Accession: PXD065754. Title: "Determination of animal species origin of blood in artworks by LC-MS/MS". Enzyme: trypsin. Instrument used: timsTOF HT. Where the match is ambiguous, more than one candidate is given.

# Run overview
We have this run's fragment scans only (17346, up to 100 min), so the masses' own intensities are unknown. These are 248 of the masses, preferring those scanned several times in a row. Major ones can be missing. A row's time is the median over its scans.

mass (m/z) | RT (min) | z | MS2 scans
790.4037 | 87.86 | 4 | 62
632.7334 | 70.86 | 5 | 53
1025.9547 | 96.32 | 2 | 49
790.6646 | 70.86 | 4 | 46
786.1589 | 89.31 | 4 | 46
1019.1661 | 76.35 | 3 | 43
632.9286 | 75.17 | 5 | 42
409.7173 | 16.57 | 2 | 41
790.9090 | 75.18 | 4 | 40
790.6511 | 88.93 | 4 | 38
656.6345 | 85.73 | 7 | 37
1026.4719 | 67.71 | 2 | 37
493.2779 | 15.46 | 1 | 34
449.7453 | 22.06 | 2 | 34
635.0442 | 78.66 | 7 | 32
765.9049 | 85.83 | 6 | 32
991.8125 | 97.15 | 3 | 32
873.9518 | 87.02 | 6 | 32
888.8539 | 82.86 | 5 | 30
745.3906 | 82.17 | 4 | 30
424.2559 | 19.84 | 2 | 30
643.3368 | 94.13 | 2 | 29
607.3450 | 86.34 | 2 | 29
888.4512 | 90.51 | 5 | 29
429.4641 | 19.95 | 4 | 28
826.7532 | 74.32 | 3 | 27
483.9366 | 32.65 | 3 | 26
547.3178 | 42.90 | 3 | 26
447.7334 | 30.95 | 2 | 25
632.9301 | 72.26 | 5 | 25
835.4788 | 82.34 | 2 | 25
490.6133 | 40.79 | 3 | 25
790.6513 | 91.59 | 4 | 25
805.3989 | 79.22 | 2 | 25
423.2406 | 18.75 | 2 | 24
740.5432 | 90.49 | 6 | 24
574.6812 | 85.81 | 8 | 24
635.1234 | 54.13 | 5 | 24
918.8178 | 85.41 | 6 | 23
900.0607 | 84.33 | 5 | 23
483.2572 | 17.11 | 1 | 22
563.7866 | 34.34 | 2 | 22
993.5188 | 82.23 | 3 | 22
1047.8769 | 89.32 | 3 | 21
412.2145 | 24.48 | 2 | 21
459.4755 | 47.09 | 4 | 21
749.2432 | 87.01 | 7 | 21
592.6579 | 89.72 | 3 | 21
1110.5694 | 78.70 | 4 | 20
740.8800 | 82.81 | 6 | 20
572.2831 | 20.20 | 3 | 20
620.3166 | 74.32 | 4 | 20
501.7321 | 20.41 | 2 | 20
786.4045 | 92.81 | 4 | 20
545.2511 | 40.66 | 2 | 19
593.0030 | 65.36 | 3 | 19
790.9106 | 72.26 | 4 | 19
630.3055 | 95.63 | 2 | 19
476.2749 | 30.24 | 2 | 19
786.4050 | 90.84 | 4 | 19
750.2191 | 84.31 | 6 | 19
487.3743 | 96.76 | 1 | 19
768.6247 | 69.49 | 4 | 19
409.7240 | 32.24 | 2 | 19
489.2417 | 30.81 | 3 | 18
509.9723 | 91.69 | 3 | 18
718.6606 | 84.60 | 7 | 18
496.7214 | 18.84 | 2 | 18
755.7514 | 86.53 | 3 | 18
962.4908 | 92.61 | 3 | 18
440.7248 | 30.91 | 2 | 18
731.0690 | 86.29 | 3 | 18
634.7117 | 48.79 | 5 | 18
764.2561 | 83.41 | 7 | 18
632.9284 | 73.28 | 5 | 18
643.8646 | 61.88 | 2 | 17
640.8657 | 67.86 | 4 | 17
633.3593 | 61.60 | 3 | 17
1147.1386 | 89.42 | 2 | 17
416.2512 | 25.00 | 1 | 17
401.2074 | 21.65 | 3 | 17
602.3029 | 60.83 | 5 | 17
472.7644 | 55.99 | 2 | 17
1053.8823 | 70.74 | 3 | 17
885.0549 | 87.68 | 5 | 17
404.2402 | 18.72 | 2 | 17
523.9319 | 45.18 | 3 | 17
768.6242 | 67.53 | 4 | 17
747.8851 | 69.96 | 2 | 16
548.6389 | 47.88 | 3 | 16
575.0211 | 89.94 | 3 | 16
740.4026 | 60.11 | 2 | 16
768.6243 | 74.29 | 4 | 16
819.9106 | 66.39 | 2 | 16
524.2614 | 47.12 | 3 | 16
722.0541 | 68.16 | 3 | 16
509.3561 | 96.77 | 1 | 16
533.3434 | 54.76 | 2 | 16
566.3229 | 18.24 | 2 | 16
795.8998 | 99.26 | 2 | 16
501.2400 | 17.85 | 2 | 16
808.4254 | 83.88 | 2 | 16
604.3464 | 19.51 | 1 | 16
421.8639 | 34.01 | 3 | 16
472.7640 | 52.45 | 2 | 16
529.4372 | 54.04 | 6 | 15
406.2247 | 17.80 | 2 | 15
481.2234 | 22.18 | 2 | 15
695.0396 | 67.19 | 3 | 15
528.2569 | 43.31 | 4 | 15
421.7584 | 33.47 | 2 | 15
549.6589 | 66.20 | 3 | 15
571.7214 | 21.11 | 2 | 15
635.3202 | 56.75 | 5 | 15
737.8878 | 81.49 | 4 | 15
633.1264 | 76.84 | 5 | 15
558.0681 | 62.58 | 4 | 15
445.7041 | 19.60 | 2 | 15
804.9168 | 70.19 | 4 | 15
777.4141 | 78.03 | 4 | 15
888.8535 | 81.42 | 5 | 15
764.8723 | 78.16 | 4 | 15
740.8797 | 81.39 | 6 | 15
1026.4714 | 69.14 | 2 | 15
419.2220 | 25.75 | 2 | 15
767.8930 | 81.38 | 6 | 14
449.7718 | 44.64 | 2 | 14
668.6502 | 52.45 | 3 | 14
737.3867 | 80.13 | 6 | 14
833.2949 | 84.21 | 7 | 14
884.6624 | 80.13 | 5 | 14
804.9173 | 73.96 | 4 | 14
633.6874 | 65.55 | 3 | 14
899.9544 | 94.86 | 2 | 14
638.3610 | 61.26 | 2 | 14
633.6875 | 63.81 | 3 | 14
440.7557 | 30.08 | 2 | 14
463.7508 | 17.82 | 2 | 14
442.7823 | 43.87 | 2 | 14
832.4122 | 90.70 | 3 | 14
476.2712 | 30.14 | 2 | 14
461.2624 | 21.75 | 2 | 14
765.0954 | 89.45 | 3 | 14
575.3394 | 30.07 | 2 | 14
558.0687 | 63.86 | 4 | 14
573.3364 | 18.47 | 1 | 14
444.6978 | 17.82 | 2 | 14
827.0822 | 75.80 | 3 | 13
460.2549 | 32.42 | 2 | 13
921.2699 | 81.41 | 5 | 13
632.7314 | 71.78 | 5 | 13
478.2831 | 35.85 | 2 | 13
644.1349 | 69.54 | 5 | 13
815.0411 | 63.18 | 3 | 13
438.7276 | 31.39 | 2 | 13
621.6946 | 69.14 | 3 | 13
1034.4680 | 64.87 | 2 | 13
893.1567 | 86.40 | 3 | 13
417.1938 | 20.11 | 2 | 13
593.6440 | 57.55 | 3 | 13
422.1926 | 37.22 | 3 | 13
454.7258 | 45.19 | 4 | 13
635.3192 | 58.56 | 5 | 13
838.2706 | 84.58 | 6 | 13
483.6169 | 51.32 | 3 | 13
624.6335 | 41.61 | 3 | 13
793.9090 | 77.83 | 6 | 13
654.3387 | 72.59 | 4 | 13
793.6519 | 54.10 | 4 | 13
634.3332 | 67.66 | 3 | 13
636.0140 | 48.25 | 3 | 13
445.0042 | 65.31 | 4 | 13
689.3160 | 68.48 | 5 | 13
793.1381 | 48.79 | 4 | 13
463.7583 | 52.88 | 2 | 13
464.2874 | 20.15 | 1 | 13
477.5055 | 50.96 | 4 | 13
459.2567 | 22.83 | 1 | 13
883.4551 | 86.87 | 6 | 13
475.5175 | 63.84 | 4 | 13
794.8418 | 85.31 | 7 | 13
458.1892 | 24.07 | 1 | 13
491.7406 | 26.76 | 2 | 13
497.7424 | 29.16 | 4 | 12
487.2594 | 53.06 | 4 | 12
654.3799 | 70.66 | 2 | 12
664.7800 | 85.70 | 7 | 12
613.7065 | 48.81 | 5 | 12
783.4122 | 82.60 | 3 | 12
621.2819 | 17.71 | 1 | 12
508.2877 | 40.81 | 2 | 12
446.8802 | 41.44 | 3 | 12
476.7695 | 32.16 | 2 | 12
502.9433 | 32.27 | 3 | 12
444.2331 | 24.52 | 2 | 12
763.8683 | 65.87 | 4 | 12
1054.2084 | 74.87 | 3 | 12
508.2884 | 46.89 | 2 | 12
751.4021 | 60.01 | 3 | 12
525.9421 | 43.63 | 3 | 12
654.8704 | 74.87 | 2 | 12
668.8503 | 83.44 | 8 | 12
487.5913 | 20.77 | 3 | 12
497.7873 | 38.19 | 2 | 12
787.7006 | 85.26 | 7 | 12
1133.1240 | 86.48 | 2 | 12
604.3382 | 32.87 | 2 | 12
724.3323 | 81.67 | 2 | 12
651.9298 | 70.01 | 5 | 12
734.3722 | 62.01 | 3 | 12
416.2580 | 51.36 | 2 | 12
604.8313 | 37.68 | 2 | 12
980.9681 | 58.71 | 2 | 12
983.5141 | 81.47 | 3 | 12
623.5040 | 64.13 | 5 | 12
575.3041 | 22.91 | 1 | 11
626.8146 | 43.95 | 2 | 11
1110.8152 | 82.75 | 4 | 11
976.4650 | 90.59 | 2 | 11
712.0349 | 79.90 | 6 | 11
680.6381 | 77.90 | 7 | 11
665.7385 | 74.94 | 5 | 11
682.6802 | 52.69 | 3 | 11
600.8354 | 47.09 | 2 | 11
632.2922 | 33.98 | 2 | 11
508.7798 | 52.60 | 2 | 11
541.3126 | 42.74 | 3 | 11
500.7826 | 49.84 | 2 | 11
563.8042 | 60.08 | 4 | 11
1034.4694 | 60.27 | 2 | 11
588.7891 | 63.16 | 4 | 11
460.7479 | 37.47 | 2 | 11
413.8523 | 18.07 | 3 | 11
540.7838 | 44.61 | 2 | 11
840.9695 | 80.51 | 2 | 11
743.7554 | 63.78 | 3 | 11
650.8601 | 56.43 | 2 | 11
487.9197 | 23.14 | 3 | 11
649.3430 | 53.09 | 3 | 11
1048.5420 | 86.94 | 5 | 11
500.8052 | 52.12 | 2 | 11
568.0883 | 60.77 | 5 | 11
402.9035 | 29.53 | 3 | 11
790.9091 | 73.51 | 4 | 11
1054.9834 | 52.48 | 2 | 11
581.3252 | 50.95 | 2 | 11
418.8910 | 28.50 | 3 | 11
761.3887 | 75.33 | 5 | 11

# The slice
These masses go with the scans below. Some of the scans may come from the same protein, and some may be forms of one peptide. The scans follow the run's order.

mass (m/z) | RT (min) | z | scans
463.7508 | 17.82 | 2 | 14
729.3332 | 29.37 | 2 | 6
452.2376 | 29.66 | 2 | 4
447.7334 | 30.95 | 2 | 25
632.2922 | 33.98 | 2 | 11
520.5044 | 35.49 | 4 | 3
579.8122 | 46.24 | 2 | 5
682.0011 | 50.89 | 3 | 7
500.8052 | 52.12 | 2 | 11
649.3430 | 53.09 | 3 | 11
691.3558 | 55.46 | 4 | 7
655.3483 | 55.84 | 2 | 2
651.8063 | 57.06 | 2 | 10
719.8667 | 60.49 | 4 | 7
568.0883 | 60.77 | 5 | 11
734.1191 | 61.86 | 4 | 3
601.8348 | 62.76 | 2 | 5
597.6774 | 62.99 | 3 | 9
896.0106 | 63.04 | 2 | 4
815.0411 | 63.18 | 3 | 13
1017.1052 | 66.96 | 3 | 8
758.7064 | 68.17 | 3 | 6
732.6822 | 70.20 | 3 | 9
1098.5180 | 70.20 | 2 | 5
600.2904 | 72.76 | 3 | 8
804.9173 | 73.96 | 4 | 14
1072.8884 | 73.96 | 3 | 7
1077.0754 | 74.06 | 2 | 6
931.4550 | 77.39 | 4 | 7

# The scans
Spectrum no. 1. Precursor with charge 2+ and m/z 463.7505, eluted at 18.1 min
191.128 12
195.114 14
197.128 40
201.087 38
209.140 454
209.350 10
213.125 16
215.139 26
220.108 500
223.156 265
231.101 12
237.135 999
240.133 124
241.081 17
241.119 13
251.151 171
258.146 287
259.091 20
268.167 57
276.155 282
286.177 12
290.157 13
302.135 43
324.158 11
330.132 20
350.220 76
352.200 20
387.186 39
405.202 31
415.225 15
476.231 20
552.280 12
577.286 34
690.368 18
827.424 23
Peak labels:
| m/z | ion |
|---|---|
| 276.155 | y2+ |
| 405.202 | y3+ |
| 476.231 | y4+ |
| 577.286 | y5+ |
| 690.368 | y6+ |
| 827.424 | y7+ |
| 237.135 | b2+ |
| 350.220 | b3+ |
| 258.146 | y2-H2O+ |
| 387.186 | y3-H2O+ |
| 209.140 | a2+ |
| 197.128 | LT-H2O internal |
| 201.087 | AE internal |
| 215.139 | LT internal |
| 223.156 | HL-CO internal |
| 241.081 | EE-H2O internal |
| 251.151 | HL internal |
| 259.091 | EE internal |
| 268.167 | LTA-H2O internal |
| 286.177 | LTA internal |
| 302.135 | TAE internal |
| 330.132 | AEE internal |
| 352.200 | HLT internal |
Candidate peptides:
1. VHLTAEEK, 99%

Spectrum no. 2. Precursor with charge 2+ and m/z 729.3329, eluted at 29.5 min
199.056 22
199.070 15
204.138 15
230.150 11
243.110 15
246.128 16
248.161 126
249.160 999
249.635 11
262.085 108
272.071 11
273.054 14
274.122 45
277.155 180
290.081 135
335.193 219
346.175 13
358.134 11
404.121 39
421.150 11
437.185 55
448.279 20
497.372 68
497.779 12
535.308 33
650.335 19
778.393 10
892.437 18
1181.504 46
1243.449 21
Peak labels:
| m/z | ion |
|---|---|
| 248.161 | y2+ |
| 335.193 | y3+ |
| 448.279 | y4+ |
| 535.308 | y5+ |
| 650.335 | y6+ |
| 778.393 | y7+ |
| 892.437 | y8+ |
| 1181.504 | y10+ |
| 277.155 | b2+ |
| 437.185 | b3+ |
| 230.150 | y2-H2O+ |
| 249.160 | a2+ |
| 243.110 | NQ internal |
| 246.128 | IC(+57.02)-CO internal |
| 262.085 | C(+57.02)E-CO internal |
| 272.071 | C(+57.02)E-H2O internal |
| 274.122 | IC(+57.02) internal |
| 290.081 | C(+57.02)E internal |
| 358.134 | NQD internal |
| 404.121 | C(+57.02)EN internal |
Candidate peptides:
1. YIC(+57.02)ENQDSISTK, 99%

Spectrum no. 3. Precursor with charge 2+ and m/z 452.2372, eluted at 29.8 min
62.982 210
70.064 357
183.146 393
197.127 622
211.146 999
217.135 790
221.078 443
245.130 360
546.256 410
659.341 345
Peak labels:
| m/z | ion |
|---|---|
| 546.256 | y5+ |
| 659.341 | y6+ |
| 245.130 | b2+ |
| 217.135 | a2+ |
| 211.146 | PI internal |
| 70.064 | imm P |
Candidate peptides:
1. FPIANGER, 55%

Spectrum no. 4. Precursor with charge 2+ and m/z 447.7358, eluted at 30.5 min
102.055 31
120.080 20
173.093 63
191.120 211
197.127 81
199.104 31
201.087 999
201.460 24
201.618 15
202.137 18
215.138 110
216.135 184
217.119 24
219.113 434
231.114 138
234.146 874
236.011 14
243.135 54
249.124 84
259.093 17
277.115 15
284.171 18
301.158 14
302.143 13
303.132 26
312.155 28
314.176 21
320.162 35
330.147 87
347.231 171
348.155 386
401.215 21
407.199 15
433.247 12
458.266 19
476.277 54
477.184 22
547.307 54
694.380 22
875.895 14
Peak labels:
| m/z | ion |
|---|---|
| 234.146 | y2+ |
| 347.231 | y3+ |
| 476.277 | y4+ |
| 547.307 | y5+ |
| 694.380 | y6+ |
| 201.087 | b2+ |
| 348.155 | b3+ |
| 216.135 | y2-H2O+ |
| 217.119 | y2-NH3+ |
| 458.266 | y4-H2O+ |
| 330.147 | b3-H2O+ |
| 173.093 | a2+ |
| 320.162 | a3+ |
| 191.120 | FA-CO internal |
| 215.138 | EI-CO internal |
| 219.113 | FA internal |
| 243.135 | EI internal |
| 102.055 | imm E |
| 120.080 | imm F |
Candidate peptides:
1. AEFAEISK, 90%

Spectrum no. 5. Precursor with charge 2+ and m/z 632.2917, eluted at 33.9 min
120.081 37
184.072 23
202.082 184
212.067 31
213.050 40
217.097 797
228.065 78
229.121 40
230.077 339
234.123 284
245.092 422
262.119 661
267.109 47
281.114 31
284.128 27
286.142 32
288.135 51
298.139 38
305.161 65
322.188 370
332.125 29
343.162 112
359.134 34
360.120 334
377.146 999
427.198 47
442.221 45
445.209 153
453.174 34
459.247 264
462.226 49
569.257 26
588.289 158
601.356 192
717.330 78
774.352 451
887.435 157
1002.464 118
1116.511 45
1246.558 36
Peak labels:
| m/z | ion |
|---|---|
| 322.188 | y2+ |
| 459.247 | y3+ |
| 588.289 | y4+ |
| 717.330 | y5+ |
| 774.352 | y6+ |
| 887.435 | y7+ |
| 1002.464 | y8+ |
| 1116.511 | y9+ |
| 262.119 | b2+ |
| 377.146 | b3+ |
| 305.161 | y2-NH3+ |
| 442.221 | y3-NH3+ |
| 245.092 | b2-NH3+ |
| 359.134 | b3-H2O+ |
| 360.120 | b3-NH3+ |
| 234.123 | a2+ |
| 202.082 | ND-CO internal |
| 230.077 | ND internal |
| 267.109 | EH internal |
| 286.142 | DLG internal |
| 343.162 | NDL internal |
| 453.174 | GEEH internal |
| 120.081 | imm F |
Candidate peptides:
1. FNDLGEEHFR, 99%

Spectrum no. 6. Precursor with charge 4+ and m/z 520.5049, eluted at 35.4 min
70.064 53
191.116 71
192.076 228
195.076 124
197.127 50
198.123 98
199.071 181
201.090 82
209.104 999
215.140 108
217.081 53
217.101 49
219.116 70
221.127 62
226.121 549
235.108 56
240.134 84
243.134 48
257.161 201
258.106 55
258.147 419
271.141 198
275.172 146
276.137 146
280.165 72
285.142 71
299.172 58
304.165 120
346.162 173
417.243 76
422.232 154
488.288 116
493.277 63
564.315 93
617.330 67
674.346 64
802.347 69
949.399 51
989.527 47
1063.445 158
Peak labels:
| m/z | ion |
|---|---|
| 275.172 | y2+ |
| 422.232 | y3+ |
| 493.277 | y4+ |
| 564.315 | y5+ |
| 209.104 | b2+ |
| 346.162 | b3+ |
| 802.347 | b7+ |
| 949.399 | b8+ |
| 1063.445 | b9+ |
| 257.161 | y2-H2O+ |
| 258.147 | y2-NH3+ |
| 198.123 | PQ-CO internal |
| 226.121 | PQ internal |
| 271.141 | QAA internal |
| 276.137 | FQ internal |
| 299.172 | VQA internal |
| 70.064 | imm P |
Candidate peptides:
1. AHHFGHDFNPQVQAAFQK, 99%

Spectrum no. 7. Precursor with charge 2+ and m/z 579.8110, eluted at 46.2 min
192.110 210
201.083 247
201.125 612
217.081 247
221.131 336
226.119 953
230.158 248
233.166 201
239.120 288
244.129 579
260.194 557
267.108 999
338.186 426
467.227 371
Peak labels:
| m/z | ion |
|---|---|
| 260.194 | y2+ |
| 201.125 | b2+ |
| 338.186 | b3+ |
| 467.227 | b4+ |
Candidate peptides:
1. SLHELFGDKL, 65%

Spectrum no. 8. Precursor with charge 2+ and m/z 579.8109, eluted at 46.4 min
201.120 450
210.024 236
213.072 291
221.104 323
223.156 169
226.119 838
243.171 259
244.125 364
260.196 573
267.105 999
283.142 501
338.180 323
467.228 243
Peak labels:
| m/z | ion |
|---|---|
| 260.196 | y2+ |
| 201.120 | b2+ |
| 338.180 | b3+ |
| 467.228 | b4+ |
| 243.171 | y2-NH3+ |
Candidate peptides:
1. SLHELFGDKL, 70%

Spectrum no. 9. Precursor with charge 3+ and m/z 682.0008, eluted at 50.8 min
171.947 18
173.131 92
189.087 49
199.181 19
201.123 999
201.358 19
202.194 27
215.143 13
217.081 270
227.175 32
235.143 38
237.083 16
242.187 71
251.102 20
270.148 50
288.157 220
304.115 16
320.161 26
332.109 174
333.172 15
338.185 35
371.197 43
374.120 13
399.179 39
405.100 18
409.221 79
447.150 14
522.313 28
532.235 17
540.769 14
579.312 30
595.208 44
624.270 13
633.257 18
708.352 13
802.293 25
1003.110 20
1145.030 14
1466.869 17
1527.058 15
Peak labels:
| m/z | ion |
|---|---|
| 338.185 | y2+ |
| 409.221 | y3+ |
| 522.313 | y4+ |
| 540.769 | y9++ |
| 201.123 | b2+ |
| 288.157 | b3+ |
| 532.235 | b5+ |
| 270.148 | b3-H2O+ |
| 173.131 | a2+ |
| 189.087 | SE-CO internal |
| 217.081 | SE internal |
| 242.187 | LK internal |
| 320.161 | YGV internal |
| 332.109 | SED internal |
| 371.197 | EGIA internal |
| 374.120 | EDE internal |
Candidate peptides:
1. SLSEDYGVLKEDEGIAYR, 90%

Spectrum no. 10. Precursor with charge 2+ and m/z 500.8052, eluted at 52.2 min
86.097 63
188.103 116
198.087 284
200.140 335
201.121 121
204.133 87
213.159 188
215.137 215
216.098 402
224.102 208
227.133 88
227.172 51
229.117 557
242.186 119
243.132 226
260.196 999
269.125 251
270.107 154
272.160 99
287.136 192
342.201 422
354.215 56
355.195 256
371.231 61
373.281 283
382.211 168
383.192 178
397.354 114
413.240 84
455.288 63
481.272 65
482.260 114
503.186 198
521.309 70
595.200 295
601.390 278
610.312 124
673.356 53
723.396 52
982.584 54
Peak labels:
| m/z | ion |
|---|---|
| 260.196 | y2+ |
| 373.281 | y3+ |
| 601.390 | y5+ |
| 216.098 | b2+ |
| 287.136 | b3+ |
| 242.186 | y2-H2O+ |
| 198.087 | b2-H2O+ |
| 269.125 | b3-H2O+ |
| 270.107 | b3-NH3+ |
| 382.211 | b4-H2O+ |
| 383.192 | b4-NH3+ |
| 481.272 | b5-H2O+ |
| 482.260 | b5-NH3+ |
| 610.312 | b6-H2O+ |
| 723.396 | b7-H2O+ |
| 188.103 | a2+ |
| 213.159 | LV internal |
| 215.137 | EL-CO internal |
| 229.117 | VE internal |
| 243.132 | EL internal |
| 272.160 | SAL internal |
| 342.201 | LVE internal |
| 371.231 | SALV internal |
| 413.240 | ALVE internal |
| 455.288 | LVEL internal |
| 86.097 | imm L/I |
Candidate peptides:
1. QSALVELLK, 99%

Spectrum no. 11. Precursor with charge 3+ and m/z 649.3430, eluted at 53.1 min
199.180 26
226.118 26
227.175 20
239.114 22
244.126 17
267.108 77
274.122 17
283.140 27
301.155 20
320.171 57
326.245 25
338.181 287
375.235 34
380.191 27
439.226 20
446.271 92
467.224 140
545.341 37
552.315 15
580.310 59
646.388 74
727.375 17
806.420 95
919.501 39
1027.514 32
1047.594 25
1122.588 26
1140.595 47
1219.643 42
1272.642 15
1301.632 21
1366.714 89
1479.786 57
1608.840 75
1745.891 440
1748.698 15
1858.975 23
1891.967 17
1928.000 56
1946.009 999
Peak labels:
| m/z | ion |
|---|---|
| 375.235 | y3+ |
| 446.271 | y4+ |
| 545.341 | y5+ |
| 646.388 | y6+ |
| 806.420 | y7+ |
| 919.501 | y8+ |
| 1047.594 | y9+ |
| 1219.643 | y11+ |
| 1366.714 | y12+ |
| 1479.786 | y13+ |
| 1608.840 | y14+ |
| 1745.891 | y15+ |
| 1858.975 | y16+ |
| 338.181 | b3+ |
| 467.224 | b4+ |
| 580.310 | b5+ |
| 727.375 | b6+ |
| 1027.514 | b9+ |
| 1140.595 | b10+ |
| 320.171 | b3-H2O+ |
| 1122.588 | b10-H2O+ |
| 439.226 | a4+ |
| 552.315 | a5+ |
| 1946.009 | p+ |
| 239.114 | HE-CO internal |
| 267.108 | HE internal |
| 274.122 | LC(+57.02) internal |
| 380.191 | LHE internal |
Candidate peptides:
1. SLHELFGDKLC(+57.02)TVASLR, 99%

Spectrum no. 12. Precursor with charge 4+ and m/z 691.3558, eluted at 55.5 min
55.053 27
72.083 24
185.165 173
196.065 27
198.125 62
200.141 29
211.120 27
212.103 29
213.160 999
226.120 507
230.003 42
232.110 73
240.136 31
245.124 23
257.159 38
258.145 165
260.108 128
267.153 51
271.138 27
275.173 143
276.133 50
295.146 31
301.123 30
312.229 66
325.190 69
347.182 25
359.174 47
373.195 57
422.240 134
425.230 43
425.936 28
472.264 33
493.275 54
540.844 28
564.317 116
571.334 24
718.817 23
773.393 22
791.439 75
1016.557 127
Compared with scan 6, this peptide measures about 683.40 Da heavier. Recurring here: scan 6's y2+, y3+, y4+ and y5+.
Peak labels:
| m/z | ion |
|---|---|
| 275.173 | y2+ |
| 422.240 | y3+ |
| 493.275 | y4+ |
| 564.317 | y5+ |
| 791.439 | y7+ |
| 1016.557 | y9+ |
| 213.160 | b2+ |
| 312.229 | b3+ |
| 472.264 | b4+ |
| 571.334 | b5+ |
| 258.145 | y2-NH3+ |
| 185.165 | a2+ |
| 198.125 | PQ-CO internal |
| 212.103 | NP internal |
| 226.120 | PQ internal |
| 232.110 | VC(+57.02)-CO internal |
| 260.108 | VC(+57.02) internal |
| 276.133 | FQ internal |
| 325.190 | PQV internal |
| 359.174 | VC(+57.02)V internal |
| 373.195 | LVC(+57.02) internal |
| 72.083 | imm V |
Candidate peptides:
1. VLVC(+57.02)VLAHHFGHDFNPQVQAAFQK, 90%

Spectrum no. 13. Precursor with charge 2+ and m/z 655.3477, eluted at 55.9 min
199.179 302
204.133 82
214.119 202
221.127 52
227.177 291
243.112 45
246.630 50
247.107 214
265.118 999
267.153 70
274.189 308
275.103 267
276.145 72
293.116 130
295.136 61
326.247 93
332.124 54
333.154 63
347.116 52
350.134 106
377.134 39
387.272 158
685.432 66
Peak labels:
| m/z | ion |
|---|---|
| 274.189 | y2+ |
| 387.272 | y3+ |
| 685.432 | y6+ |
| 293.116 | b2+ |
| 350.134 | b3+ |
| 275.103 | b2-H2O+ |
| 332.124 | b3-H2O+ |
| 265.118 | a2+ |
| 199.179 | LL-CO internal |
| 227.177 | LL internal |
| 326.247 | LLV internal |
| 333.154 | GFQ internal |
Candidate peptides:
1. EYGFQNALLVR, 50%
2. EYGFQNALIVR, 50%
Mass alone cannot separate the I and L versions.

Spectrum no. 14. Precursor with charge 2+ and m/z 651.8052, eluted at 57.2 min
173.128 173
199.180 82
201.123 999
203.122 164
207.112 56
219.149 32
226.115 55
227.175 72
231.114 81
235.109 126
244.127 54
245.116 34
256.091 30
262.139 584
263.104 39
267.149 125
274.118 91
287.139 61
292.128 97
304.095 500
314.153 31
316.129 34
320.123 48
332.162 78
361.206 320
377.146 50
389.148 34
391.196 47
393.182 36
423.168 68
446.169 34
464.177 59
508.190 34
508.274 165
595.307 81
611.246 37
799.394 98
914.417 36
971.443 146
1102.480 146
Peak labels:
| m/z | ion |
|---|---|
| 262.139 | y2+ |
| 361.206 | y3+ |
| 508.274 | y4+ |
| 595.307 | y5+ |
| 799.394 | y7+ |
| 914.417 | y8+ |
| 971.443 | y9+ |
| 1102.480 | y10+ |
| 201.123 | b2+ |
| 332.162 | b3+ |
| 244.127 | y2-H2O+ |
| 391.196 | y7-H2O++ |
| 314.153 | b3-H2O+ |
| 173.128 | a2+ |
| 203.122 | VM-CO internal |
| 207.112 | SF-CO internal |
| 231.114 | VM internal |
| 235.109 | SF internal |
| 263.104 | DF internal |
| 274.118 | FGS-H2O internal |
| 292.128 | FGS internal |
| 304.095 | MGD internal |
| 320.123 | GDF internal |
| 377.146 | GDFG internal |
Candidate peptides:
1. TVMGDFGSFVDK, 99%

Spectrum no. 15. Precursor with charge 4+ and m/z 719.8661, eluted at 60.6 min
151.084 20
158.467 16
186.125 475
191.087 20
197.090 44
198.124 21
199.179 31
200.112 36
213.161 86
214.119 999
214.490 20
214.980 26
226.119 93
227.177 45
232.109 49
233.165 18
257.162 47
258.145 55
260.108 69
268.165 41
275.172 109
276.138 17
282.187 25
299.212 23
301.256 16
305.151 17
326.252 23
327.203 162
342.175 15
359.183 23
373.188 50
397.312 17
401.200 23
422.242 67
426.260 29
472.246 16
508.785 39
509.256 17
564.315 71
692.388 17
Compared with scan 12, the neutral mass is about 114.04 Da heavier. The peaks in common include scan 12's y2+, y3+ and y5+. Shifted by that mass: scan 12's b2+ to 327.203 (b3+ here).
Peak labels:
| m/z | ion |
|---|---|
| 275.172 | y2+ |
| 422.242 | y3+ |
| 564.315 | y5+ |
| 508.785 | y9++ |
| 214.119 | b2+ |
| 327.203 | b3+ |
| 257.162 | y2-H2O+ |
| 258.145 | y2-NH3+ |
| 197.090 | b2-NH3+ |
| 186.125 | a2+ |
| 299.212 | a3+ |
| 198.124 | PQ-CO internal |
| 213.161 | VL internal |
| 226.119 | PQ internal |
| 260.108 | VC(+57.02) internal |
| 373.188 | LVC(+57.02) internal |
Candidate peptides:
1. NVLVC(+57.02)VLAHHFGHDFNPQVQAAFQK, 90%

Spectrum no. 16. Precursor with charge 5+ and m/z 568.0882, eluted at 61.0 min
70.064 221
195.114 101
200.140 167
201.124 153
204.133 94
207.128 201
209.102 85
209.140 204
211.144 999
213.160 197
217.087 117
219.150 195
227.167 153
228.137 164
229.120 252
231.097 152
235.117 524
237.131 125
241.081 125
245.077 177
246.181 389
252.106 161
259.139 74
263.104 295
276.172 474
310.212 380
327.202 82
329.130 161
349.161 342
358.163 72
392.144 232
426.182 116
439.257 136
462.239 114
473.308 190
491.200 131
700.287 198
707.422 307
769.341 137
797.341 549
Peak labels:
| m/z | ion |
|---|---|
| 246.181 | y2+ |
| 473.308 | y4+ |
| 707.422 | y6+ |
| 195.114 | b2+ |
| 426.182 | b4+ |
| 797.341 | b7+ |
| 769.341 | a7+ |
| 310.212 | PLV internal |
| 327.202 | NLV internal |
| 329.130 | PAC(+57.02) internal |
| 349.161 | PHN internal |
| 358.163 | VEE internal |
| 392.144 | FDE internal |
| 439.257 | PLVE internal |
| 700.287 | PAC(+57.02)YAH internal |
| 70.064 | imm P |
Candidate peptides:
1. PPAC(+57.02)YAHVFDEFKPLVEEPHNLVK, 80%

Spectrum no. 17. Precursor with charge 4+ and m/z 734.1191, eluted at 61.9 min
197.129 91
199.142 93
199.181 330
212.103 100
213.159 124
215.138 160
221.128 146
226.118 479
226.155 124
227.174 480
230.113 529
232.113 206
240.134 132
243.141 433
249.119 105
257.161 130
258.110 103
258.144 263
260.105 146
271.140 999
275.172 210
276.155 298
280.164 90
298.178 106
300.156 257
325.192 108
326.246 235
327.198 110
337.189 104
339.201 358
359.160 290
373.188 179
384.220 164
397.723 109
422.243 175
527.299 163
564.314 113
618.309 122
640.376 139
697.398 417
Relative to scan 15, this peptide measures about 57.01 Da heavier. Shared peaks include that scan's y2+, y3+ and y5+. Moved by the same mass: that scan's b3+ to 384.220 (b4+ here).
Peak labels:
| m/z | ion |
|---|---|
| 275.172 | y2+ |
| 422.243 | y3+ |
| 564.314 | y5+ |
| 271.140 | b3+ |
| 384.220 | b4+ |
| 257.161 | y2-H2O+ |
| 258.144 | y2-NH3+ |
| 373.188 | LVC(+57.02) internal |
Candidate peptides:
1. GNVLVC(+57.02)VLAHHFGHDFNPQVQAAFQK, 60%

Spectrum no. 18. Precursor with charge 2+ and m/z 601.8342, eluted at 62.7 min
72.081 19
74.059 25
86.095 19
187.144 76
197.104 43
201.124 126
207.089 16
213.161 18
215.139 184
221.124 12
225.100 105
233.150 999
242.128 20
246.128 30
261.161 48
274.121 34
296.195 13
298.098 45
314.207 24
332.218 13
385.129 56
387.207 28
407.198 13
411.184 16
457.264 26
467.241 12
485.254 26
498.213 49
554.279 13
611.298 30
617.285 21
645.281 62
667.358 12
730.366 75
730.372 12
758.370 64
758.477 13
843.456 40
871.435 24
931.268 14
Peak labels:
| m/z | ion |
|---|---|
| 233.150 | y2+ |
| 485.254 | b4+ |
| 758.370 | b7+ |
| 215.139 | y2-H2O+ |
| 467.241 | b4-H2O+ |
| 457.264 | a4+ |
| 730.366 | a7+ |
| 201.124 | TV internal |
| 213.161 | VI internal |
| 296.195 | TVI-H2O internal |
| 314.207 | TVI internal |
| 72.081 | imm V |
| 74.059 | imm T |
| 86.095 | imm L/I |
Candidate peptides:
1. LLEEDGTVITL, 75%
2. LLEEDGTIVTL, 15%
The peaks leave doubt about the order of one residue pair.

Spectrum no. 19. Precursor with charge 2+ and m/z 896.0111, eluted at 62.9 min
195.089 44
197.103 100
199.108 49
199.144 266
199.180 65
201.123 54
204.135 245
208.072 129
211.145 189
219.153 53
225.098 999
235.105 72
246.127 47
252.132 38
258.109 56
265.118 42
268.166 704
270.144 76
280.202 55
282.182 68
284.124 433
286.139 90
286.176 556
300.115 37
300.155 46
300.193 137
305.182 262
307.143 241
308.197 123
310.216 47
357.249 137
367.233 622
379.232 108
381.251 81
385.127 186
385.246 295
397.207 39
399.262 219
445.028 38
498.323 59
Peak labels:
| m/z | ion |
|---|---|
| 204.135 | y2+ |
| 305.182 | y3+ |
| 199.144 | b2+ |
| 286.176 | b3+ |
| 385.246 | b4+ |
| 498.323 | b5+ |
| 268.166 | b3-H2O+ |
| 367.233 | b4-H2O+ |
| 357.249 | a4+ |
| 211.145 | LP internal |
| 282.182 | SVL-H2O internal |
| 300.193 | SVL internal |
| 399.262 | VSVL internal |
Candidate peptides:
1. VVSVLPIVHQDWLTGK, 90%

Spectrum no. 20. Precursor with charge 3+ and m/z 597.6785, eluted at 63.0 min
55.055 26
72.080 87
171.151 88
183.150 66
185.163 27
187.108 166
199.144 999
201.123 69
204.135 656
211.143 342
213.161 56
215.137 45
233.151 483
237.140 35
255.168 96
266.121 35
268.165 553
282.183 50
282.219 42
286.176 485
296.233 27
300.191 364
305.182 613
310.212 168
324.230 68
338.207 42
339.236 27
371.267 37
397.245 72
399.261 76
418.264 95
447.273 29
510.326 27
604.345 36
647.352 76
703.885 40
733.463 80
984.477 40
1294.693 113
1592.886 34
Same neutral mass as scan 19, at another charge and at about the same time. The peaks in common include that scan's b2+, b3+, y2+ and y3+.
Peak labels:
| m/z | ion |
|---|---|
| 204.135 | y2+ |
| 305.182 | y3+ |
| 418.264 | y4+ |
| 604.345 | y5+ |
| 984.477 | y8+ |
| 647.352 | y11++ |
| 703.885 | y12++ |
| 1592.886 | y14+ |
| 199.144 | b2+ |
| 286.176 | b3+ |
| 187.108 | y2-NH3+ |
| 201.123 | y4-NH3++ |
| 268.165 | b3-H2O+ |
| 171.151 | a2+ |
| 183.150 | LP-CO internal |
| 185.163 | VL-CO internal |
| 211.143 | LP internal |
| 213.161 | VL internal |
| 215.137 | LT internal |
| 282.183 | SVL-H2O internal |
| 300.191 | SVL internal |
| 310.212 | VLP internal |
| 324.230 | LPI internal |
| 397.245 | SVLP internal |
| 399.261 | VSVL internal |
| 447.273 | PIVH internal |
| 72.080 | imm V |
Candidate peptides:
1. VVSVLPIVHQDWLTGK, 99%

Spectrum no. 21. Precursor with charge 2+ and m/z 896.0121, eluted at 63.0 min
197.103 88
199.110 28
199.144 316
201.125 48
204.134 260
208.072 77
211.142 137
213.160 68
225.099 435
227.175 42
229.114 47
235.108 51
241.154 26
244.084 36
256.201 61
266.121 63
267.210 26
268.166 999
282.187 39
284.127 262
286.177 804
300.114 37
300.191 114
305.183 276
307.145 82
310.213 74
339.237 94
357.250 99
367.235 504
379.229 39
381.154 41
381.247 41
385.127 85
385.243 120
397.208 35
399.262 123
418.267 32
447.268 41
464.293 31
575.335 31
Same precursor as scan 19 and at about the same time. Recurring here: that scan's b2+, b3+, b4+, y2+ and y3+.
Peak labels:
| m/z | ion |
|---|---|
| 204.134 | y2+ |
| 305.183 | y3+ |
| 418.267 | y4+ |
| 199.144 | b2+ |
| 286.177 | b3+ |
| 385.243 | b4+ |
| 268.166 | b3-H2O+ |
| 367.235 | b4-H2O+ |
| 357.250 | a4+ |
| 213.160 | VL internal |
| 300.191 | SVL internal |
| 310.213 | VLP internal |
| 381.154 | HQD internal |
| 399.262 | VSVL internal |
| 575.335 | PIVHQ internal |
Candidate peptides:
1. VVSVLPIVHQDWLTGK, 90%

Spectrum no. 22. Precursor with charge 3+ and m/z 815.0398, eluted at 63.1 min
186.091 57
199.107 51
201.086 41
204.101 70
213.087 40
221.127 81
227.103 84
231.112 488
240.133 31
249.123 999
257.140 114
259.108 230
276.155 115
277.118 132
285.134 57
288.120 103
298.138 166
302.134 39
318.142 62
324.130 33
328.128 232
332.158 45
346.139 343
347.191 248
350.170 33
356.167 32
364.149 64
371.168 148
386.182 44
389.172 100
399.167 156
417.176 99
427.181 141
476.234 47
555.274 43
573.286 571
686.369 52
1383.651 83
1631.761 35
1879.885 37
Peak labels:
| m/z | ion |
|---|---|
| 276.155 | y2+ |
| 347.191 | y3+ |
| 476.234 | y4+ |
| 573.286 | y5+ |
| 686.369 | y6+ |
| 1383.651 | y12+ |
| 1631.761 | y14+ |
| 1879.885 | y16+ |
| 277.118 | b2+ |
| 364.149 | b3+ |
| 555.274 | y5-H2O+ |
| 259.108 | b2-H2O+ |
| 346.139 | b3-H2O+ |
| 417.176 | b4-H2O+ |
| 249.123 | a2+ |
| 199.107 | PE-CO internal |
| 201.086 | AE internal |
| 227.103 | PE internal |
| 257.140 | FH-CO internal |
| 285.134 | FH internal |
| 288.120 | SAE internal |
| 298.138 | PEA internal |
| 302.134 | AET internal |
| 324.130 | HAD internal |
| 332.158 | TFT-H2O internal |
| 350.170 | TFT internal |
| 386.182 | TFH internal |
| 427.181 | PEAE internal |
Candidate peptides:
1. EFSAETFTFHADLC(+57.02)TLPEAEK, 99%

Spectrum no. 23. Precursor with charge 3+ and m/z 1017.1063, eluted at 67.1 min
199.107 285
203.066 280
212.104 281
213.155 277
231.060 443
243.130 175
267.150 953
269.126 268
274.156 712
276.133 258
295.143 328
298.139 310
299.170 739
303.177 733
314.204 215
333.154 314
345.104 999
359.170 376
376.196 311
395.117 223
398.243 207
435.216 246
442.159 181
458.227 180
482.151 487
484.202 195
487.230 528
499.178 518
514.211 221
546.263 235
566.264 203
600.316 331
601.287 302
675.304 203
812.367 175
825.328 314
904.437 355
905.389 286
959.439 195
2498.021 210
Peak labels:
| m/z | ion |
|---|---|
| 303.177 | y2+ |
| 546.263 | y4+ |
| 675.304 | y5+ |
| 812.367 | y6+ |
| 959.439 | y7+ |
| 566.264 | y9++ |
| 231.060 | b2+ |
| 345.104 | b3+ |
| 442.159 | b4+ |
| 499.178 | b5+ |
| 482.151 | b5-NH3+ |
| 203.066 | a2+ |
| 269.126 | NPG internal |
| 298.139 | PEA internal |
| 299.170 | GQL internal |
| 333.154 | FGQ internal |
| 359.170 | PGFG internal |
| 398.243 | GQLV internal |
| 484.202 | PEADA internal |
| 487.230 | PGFGQ internal |
| 600.316 | PGFGQL internal |
Candidate peptides:
1. DDNPGFGQLVTPEADAMC(+57.02)TAFHENEQR, 90%

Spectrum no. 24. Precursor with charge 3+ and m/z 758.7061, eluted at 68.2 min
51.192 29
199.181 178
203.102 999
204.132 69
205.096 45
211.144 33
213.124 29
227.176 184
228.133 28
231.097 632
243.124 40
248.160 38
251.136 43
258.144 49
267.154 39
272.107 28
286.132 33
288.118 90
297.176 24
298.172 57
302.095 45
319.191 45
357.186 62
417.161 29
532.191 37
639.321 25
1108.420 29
Peak labels:
| m/z | ion |
|---|---|
| 248.160 | y2+ |
| 231.097 | b2+ |
| 288.118 | b3+ |
| 417.161 | b4+ |
| 532.191 | b5+ |
| 203.102 | a2+ |
| 199.181 | LL-CO internal |
| 227.176 | LL internal |
| 228.133 | VQ internal |
| 302.095 | GED internal |
Candidate peptides:
1. TEGEDPSLLGLMQGYVQHATK, 90%

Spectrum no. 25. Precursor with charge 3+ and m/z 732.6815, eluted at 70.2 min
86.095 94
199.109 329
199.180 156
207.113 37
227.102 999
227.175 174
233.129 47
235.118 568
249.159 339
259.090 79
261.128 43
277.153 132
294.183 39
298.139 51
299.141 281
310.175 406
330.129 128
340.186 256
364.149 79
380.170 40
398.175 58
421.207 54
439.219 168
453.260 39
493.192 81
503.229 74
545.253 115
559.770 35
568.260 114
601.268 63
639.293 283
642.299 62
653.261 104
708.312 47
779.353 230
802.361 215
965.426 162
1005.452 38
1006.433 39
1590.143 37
Peak labels:
| m/z | ion |
|---|---|
| 310.175 | y2+ |
| 439.219 | y3+ |
| 568.260 | y4+ |
| 639.293 | y5+ |
| 802.361 | y6+ |
| 965.426 | y7+ |
| 235.118 | b2+ |
| 398.175 | b3+ |
| 545.253 | b4+ |
| 708.312 | b5+ |
| 779.353 | b6+ |
| 1005.452 | b8+ |
| 503.229 | b8++ |
| 559.770 | b9++ |
| 421.207 | y3-H2O+ |
| 380.170 | b3-H2O+ |
| 199.109 | PE-CO internal |
| 199.180 | LL-CO internal |
| 227.102 | PE internal |
| 227.175 | LL internal |
| 249.159 | LY-CO internal |
| 259.090 | EE internal |
| 277.153 | LY internal |
| 298.139 | APE internal |
| 330.129 | AEE internal |
| 340.186 | PEL internal |
| 364.149 | YAE internal |
| 493.192 | YAEE internal |
| 86.095 | imm L/I |
Candidate peptides:
1. HPYFYAPELLYYAEEYK, 99%

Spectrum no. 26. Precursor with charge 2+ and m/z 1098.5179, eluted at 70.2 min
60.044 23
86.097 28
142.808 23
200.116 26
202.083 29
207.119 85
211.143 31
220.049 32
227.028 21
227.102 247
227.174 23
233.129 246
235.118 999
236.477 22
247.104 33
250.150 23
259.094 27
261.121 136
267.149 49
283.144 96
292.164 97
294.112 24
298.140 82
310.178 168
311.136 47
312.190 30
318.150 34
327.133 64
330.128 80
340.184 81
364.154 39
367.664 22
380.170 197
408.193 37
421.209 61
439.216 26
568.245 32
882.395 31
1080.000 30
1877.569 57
The same neutral mass as scan 25, at another charge and at about the same time. Recurring here: that scan's b2+, y2+ and y3+.
Peak labels:
| m/z | ion |
|---|---|
| 310.178 | y2+ |
| 439.216 | y3+ |
| 235.118 | b2+ |
| 292.164 | y2-H2O+ |
| 421.209 | y3-H2O+ |
| 380.170 | b3-H2O+ |
| 227.102 | PE internal |
| 227.174 | LL internal |
| 259.094 | EE internal |
| 283.144 | YF-CO internal |
| 298.140 | APE internal |
| 311.136 | YF internal |
| 327.133 | YY internal |
| 330.128 | AEE internal |
| 340.184 | PEL internal |
| 408.193 | PYF internal |
| 86.097 | imm L/I |
Candidate peptides:
1. HPYFYAPELLYYAEEYK, 60%

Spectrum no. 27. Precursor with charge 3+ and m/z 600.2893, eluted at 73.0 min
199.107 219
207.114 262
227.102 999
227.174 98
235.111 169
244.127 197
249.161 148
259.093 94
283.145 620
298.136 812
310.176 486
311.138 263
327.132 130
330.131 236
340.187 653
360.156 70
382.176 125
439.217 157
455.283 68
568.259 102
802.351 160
Compared with scan 25, this peptide measures about 397.18 Da lighter. Recurring here: that scan's y2+, y3+, y4+ and y6+. Moved by the same mass: that scan's b5+ to 311.138 (b2+ here), b6+ to 382.176 (b3+ here).
Peak labels:
| m/z | ion |
|---|---|
| 310.176 | y2+ |
| 439.217 | y3+ |
| 568.259 | y4+ |
| 802.351 | y6+ |
| 311.138 | b2+ |
| 382.176 | b3+ |
| 283.145 | a2+ |
| 298.136 | APE internal |
| 340.187 | PEL internal |
Candidate peptides:
1. FYAPELLYYAEEYK, 90%

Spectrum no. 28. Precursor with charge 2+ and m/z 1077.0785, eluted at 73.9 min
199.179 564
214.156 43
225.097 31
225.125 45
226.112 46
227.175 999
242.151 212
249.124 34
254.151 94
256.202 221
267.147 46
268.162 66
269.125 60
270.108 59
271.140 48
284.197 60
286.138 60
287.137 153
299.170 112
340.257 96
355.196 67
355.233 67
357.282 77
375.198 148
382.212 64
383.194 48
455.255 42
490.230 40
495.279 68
Peak labels:
| m/z | ion |
|---|---|
| 375.198 | y3+ |
| 490.230 | y4+ |
| 227.175 | b2+ |
| 340.257 | b3+ |
| 287.137 | y2-NH3+ |
| 199.179 | a2+ |
| 214.156 | LQ-CO internal |
| 242.151 | LQ internal |
| 299.170 | LQG internal |
| 355.196 | GTPV internal |
| 355.233 | LLQ internal |
Candidate peptides:
1. ILLQGTPVAQLTEDAIDAER, 50%

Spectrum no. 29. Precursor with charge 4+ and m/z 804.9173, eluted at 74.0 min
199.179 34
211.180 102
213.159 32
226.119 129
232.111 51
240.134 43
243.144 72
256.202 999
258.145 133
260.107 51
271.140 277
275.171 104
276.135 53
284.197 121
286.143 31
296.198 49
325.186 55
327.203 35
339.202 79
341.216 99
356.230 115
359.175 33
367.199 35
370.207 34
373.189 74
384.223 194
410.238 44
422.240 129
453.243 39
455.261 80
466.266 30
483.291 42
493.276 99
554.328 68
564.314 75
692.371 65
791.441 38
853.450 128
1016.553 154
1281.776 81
Peak labels:
| m/z | ion |
|---|---|
| 275.171 | y2+ |
| 422.240 | y3+ |
| 493.276 | y4+ |
| 564.314 | y5+ |
| 692.371 | y6+ |
| 791.441 | y7+ |
| 1016.553 | y9+ |
| 284.197 | b2+ |
| 341.216 | b3+ |
| 455.261 | b4+ |
| 554.328 | b5+ |
| 258.145 | y2-NH3+ |
| 256.202 | a2+ |
| 213.159 | VL internal |
| 226.119 | PQ internal |
| 232.111 | VC(+57.02)-CO internal |
| 260.107 | VC(+57.02) internal |
| 271.140 | GNV internal |
| 276.135 | FQ internal |
| 325.186 | PQV internal |
| 327.203 | NVL internal |
| 359.175 | VC(+57.02)V internal |
| 370.207 | VQAA internal |
| 373.189 | LVC(+57.02) internal |
| 384.223 | LGNV internal |
| 453.243 | PQVQ internal |
Candidate peptides:
1. (+57.02)-LLGNVLVC(+57.02)VLAHHFGHDFNPQVQAAFQK, 40%

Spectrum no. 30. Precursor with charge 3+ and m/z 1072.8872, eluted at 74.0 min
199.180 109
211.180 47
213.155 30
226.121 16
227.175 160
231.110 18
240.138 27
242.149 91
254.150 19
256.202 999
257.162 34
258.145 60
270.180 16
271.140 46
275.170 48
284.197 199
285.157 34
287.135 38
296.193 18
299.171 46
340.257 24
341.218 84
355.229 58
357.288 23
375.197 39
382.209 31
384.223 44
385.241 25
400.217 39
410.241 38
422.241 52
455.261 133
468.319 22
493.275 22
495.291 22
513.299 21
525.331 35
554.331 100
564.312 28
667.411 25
Peak labels:
| m/z | ion |
|---|---|
| 275.170 | y2+ |
| 422.241 | y3+ |
| 493.275 | y4+ |
| 564.312 | y5+ |
| 284.197 | b2+ |
| 341.218 | b3+ |
| 455.261 | b4+ |
| 554.331 | b5+ |
| 667.411 | b6+ |
| 257.162 | y2-H2O+ |
| 258.145 | y2-NH3+ |
| 256.202 | a2+ |
| 271.140 | GNV internal |
| 285.157 | LGN internal |
| 299.171 | VQA internal |
| 384.223 | LGNV internal |
Candidate peptides:
1. (+57.02)-LLGNVLVC(+57.02)VLAHHFGHDFNPQVQAAFQK, 35%

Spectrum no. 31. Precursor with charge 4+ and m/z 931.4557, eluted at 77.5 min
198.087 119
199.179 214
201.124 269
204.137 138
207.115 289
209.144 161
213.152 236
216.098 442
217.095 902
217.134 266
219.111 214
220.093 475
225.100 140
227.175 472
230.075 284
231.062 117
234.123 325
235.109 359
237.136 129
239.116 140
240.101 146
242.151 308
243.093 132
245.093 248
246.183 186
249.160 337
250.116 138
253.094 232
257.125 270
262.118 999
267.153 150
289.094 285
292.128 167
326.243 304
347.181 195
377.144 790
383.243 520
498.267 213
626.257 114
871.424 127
Peak labels:
| m/z | ion |
|---|---|
| 246.183 | y2+ |
| 383.243 | y3+ |
| 498.267 | y4+ |
| 871.424 | y7+ |
| 262.118 | b2+ |
| 377.144 | b3+ |
| 245.093 | b2-NH3+ |
| 234.123 | a2+ |
| 326.243 | LVL internal |
| 626.257 | PFEDH internal |
Candidate peptides:
1. FNDLGEEHFRGLVLVAFSQYLQQC(+57.02)PFEDHVK, 60%

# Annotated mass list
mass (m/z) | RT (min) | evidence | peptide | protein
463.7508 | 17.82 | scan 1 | VHLTAEEK | HBB (or a close relative)
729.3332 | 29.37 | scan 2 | YIC(+57.02)ENQDSISTK | ALB
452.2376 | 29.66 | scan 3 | FPIANGER (uncertain) | CA2, if the peptide is right
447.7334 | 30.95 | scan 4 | AEFAEISK | ALB
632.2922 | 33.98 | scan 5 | FNDLGEEHFR | ALB
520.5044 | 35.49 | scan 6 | AHHFGHDFNPQVQAAFQK | HBB (or a close relative)
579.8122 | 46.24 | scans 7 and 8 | SLHELFGDKL (uncertain) | a variant or close relative of ALB, if the peptide is right
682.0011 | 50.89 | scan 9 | SLSEDYGVLKEDEGIAYR | PRDX2
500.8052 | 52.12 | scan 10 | QSALVELLK | ALB
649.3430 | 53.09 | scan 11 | SLHELFGDKLC(+57.02)TVASLR | a variant or close relative of ALB
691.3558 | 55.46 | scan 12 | VLVC(+57.02)VLAHHFGHDFNPQVQAAFQK | HBB (or a close relative)
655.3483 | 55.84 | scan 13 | EYGFQNALLVR (I or L uncertain) | ALB
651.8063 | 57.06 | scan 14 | TVMGDFGSFVDK | ALB
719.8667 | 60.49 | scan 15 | NVLVC(+57.02)VLAHHFGHDFNPQVQAAFQK | HBB (or a close relative)
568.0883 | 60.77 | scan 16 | PPAC(+57.02)YAHVFDEFKPLVEEPHNLVK (uncertain) | ALB, if the peptide is right
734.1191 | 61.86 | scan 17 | GNVLVC(+57.02)VLAHHFGHDFNPQVQAAFQK (uncertain) | HBB (or a close relative), if the peptide is right
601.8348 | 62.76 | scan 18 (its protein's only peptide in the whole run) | LLEEDGTVITL (uncertain) | PARD6B, if the peptide is right (rests on one peptide)
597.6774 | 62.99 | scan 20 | VVSVLPIVHQDWLTGK | Ig-like domain-containing protein (A0ABI7Y1N6)
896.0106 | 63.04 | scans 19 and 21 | VVSVLPIVHQDWLTGK | Ig-like domain-containing protein (A0ABI7Y1N6)
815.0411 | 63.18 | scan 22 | EFSAETFTFHADLC(+57.02)TLPEAEK | ALB
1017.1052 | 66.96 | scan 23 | DDNPGFGQLVTPEADAMC(+57.02)TAFHENEQR | ALB
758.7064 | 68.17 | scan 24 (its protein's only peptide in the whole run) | TEGEDPSLLGLMQGYVQHATK | APOC3 (rests on one peptide)
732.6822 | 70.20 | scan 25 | HPYFYAPELLYYAEEYK | ALB
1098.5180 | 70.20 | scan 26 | HPYFYAPELLYYAEEYK (uncertain) | ALB, if the peptide is right
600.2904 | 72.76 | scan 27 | FYAPELLYYAEEYK | ALB
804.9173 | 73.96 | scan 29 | (+57.02)-LLGNVLVC(+57.02)VLAHHFGHDFNPQVQAAFQK (only a guess) | HBB (or a close relative), if the peptide is right
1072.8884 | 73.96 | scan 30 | (+57.02)-LLGNVLVC(+57.02)VLAHHFGHDFNPQVQAAFQK (only a guess) | HBB (or a close relative), if the peptide is right
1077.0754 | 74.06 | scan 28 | ILLQGTPVAQLTEDAIDAER (uncertain) | Complement C3 (A0ABI8ASK7), if the peptide is right
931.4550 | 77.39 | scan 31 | FNDLGEEHFRGLVLVAFSQYLQQC(+57.02)PFEDHVK (uncertain) | ALB, if the peptide is right

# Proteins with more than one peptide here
- Scans 2, 4, 5, 10, 11, 13, 14, 22, 23, 25 and 27: 11 peptides of Albumin (ALB, P49064) or of its close relatives. Scans 7, 8, 16, 26 and 31 may belong here too.
- Scans 6, 12 and 15: 3 peptides of Hemoglobin subunit beta-A/B (HBB, P07412). These scans cover residues 108-132 of its 146 residues. Scans 17, 29 and 30 may belong here too.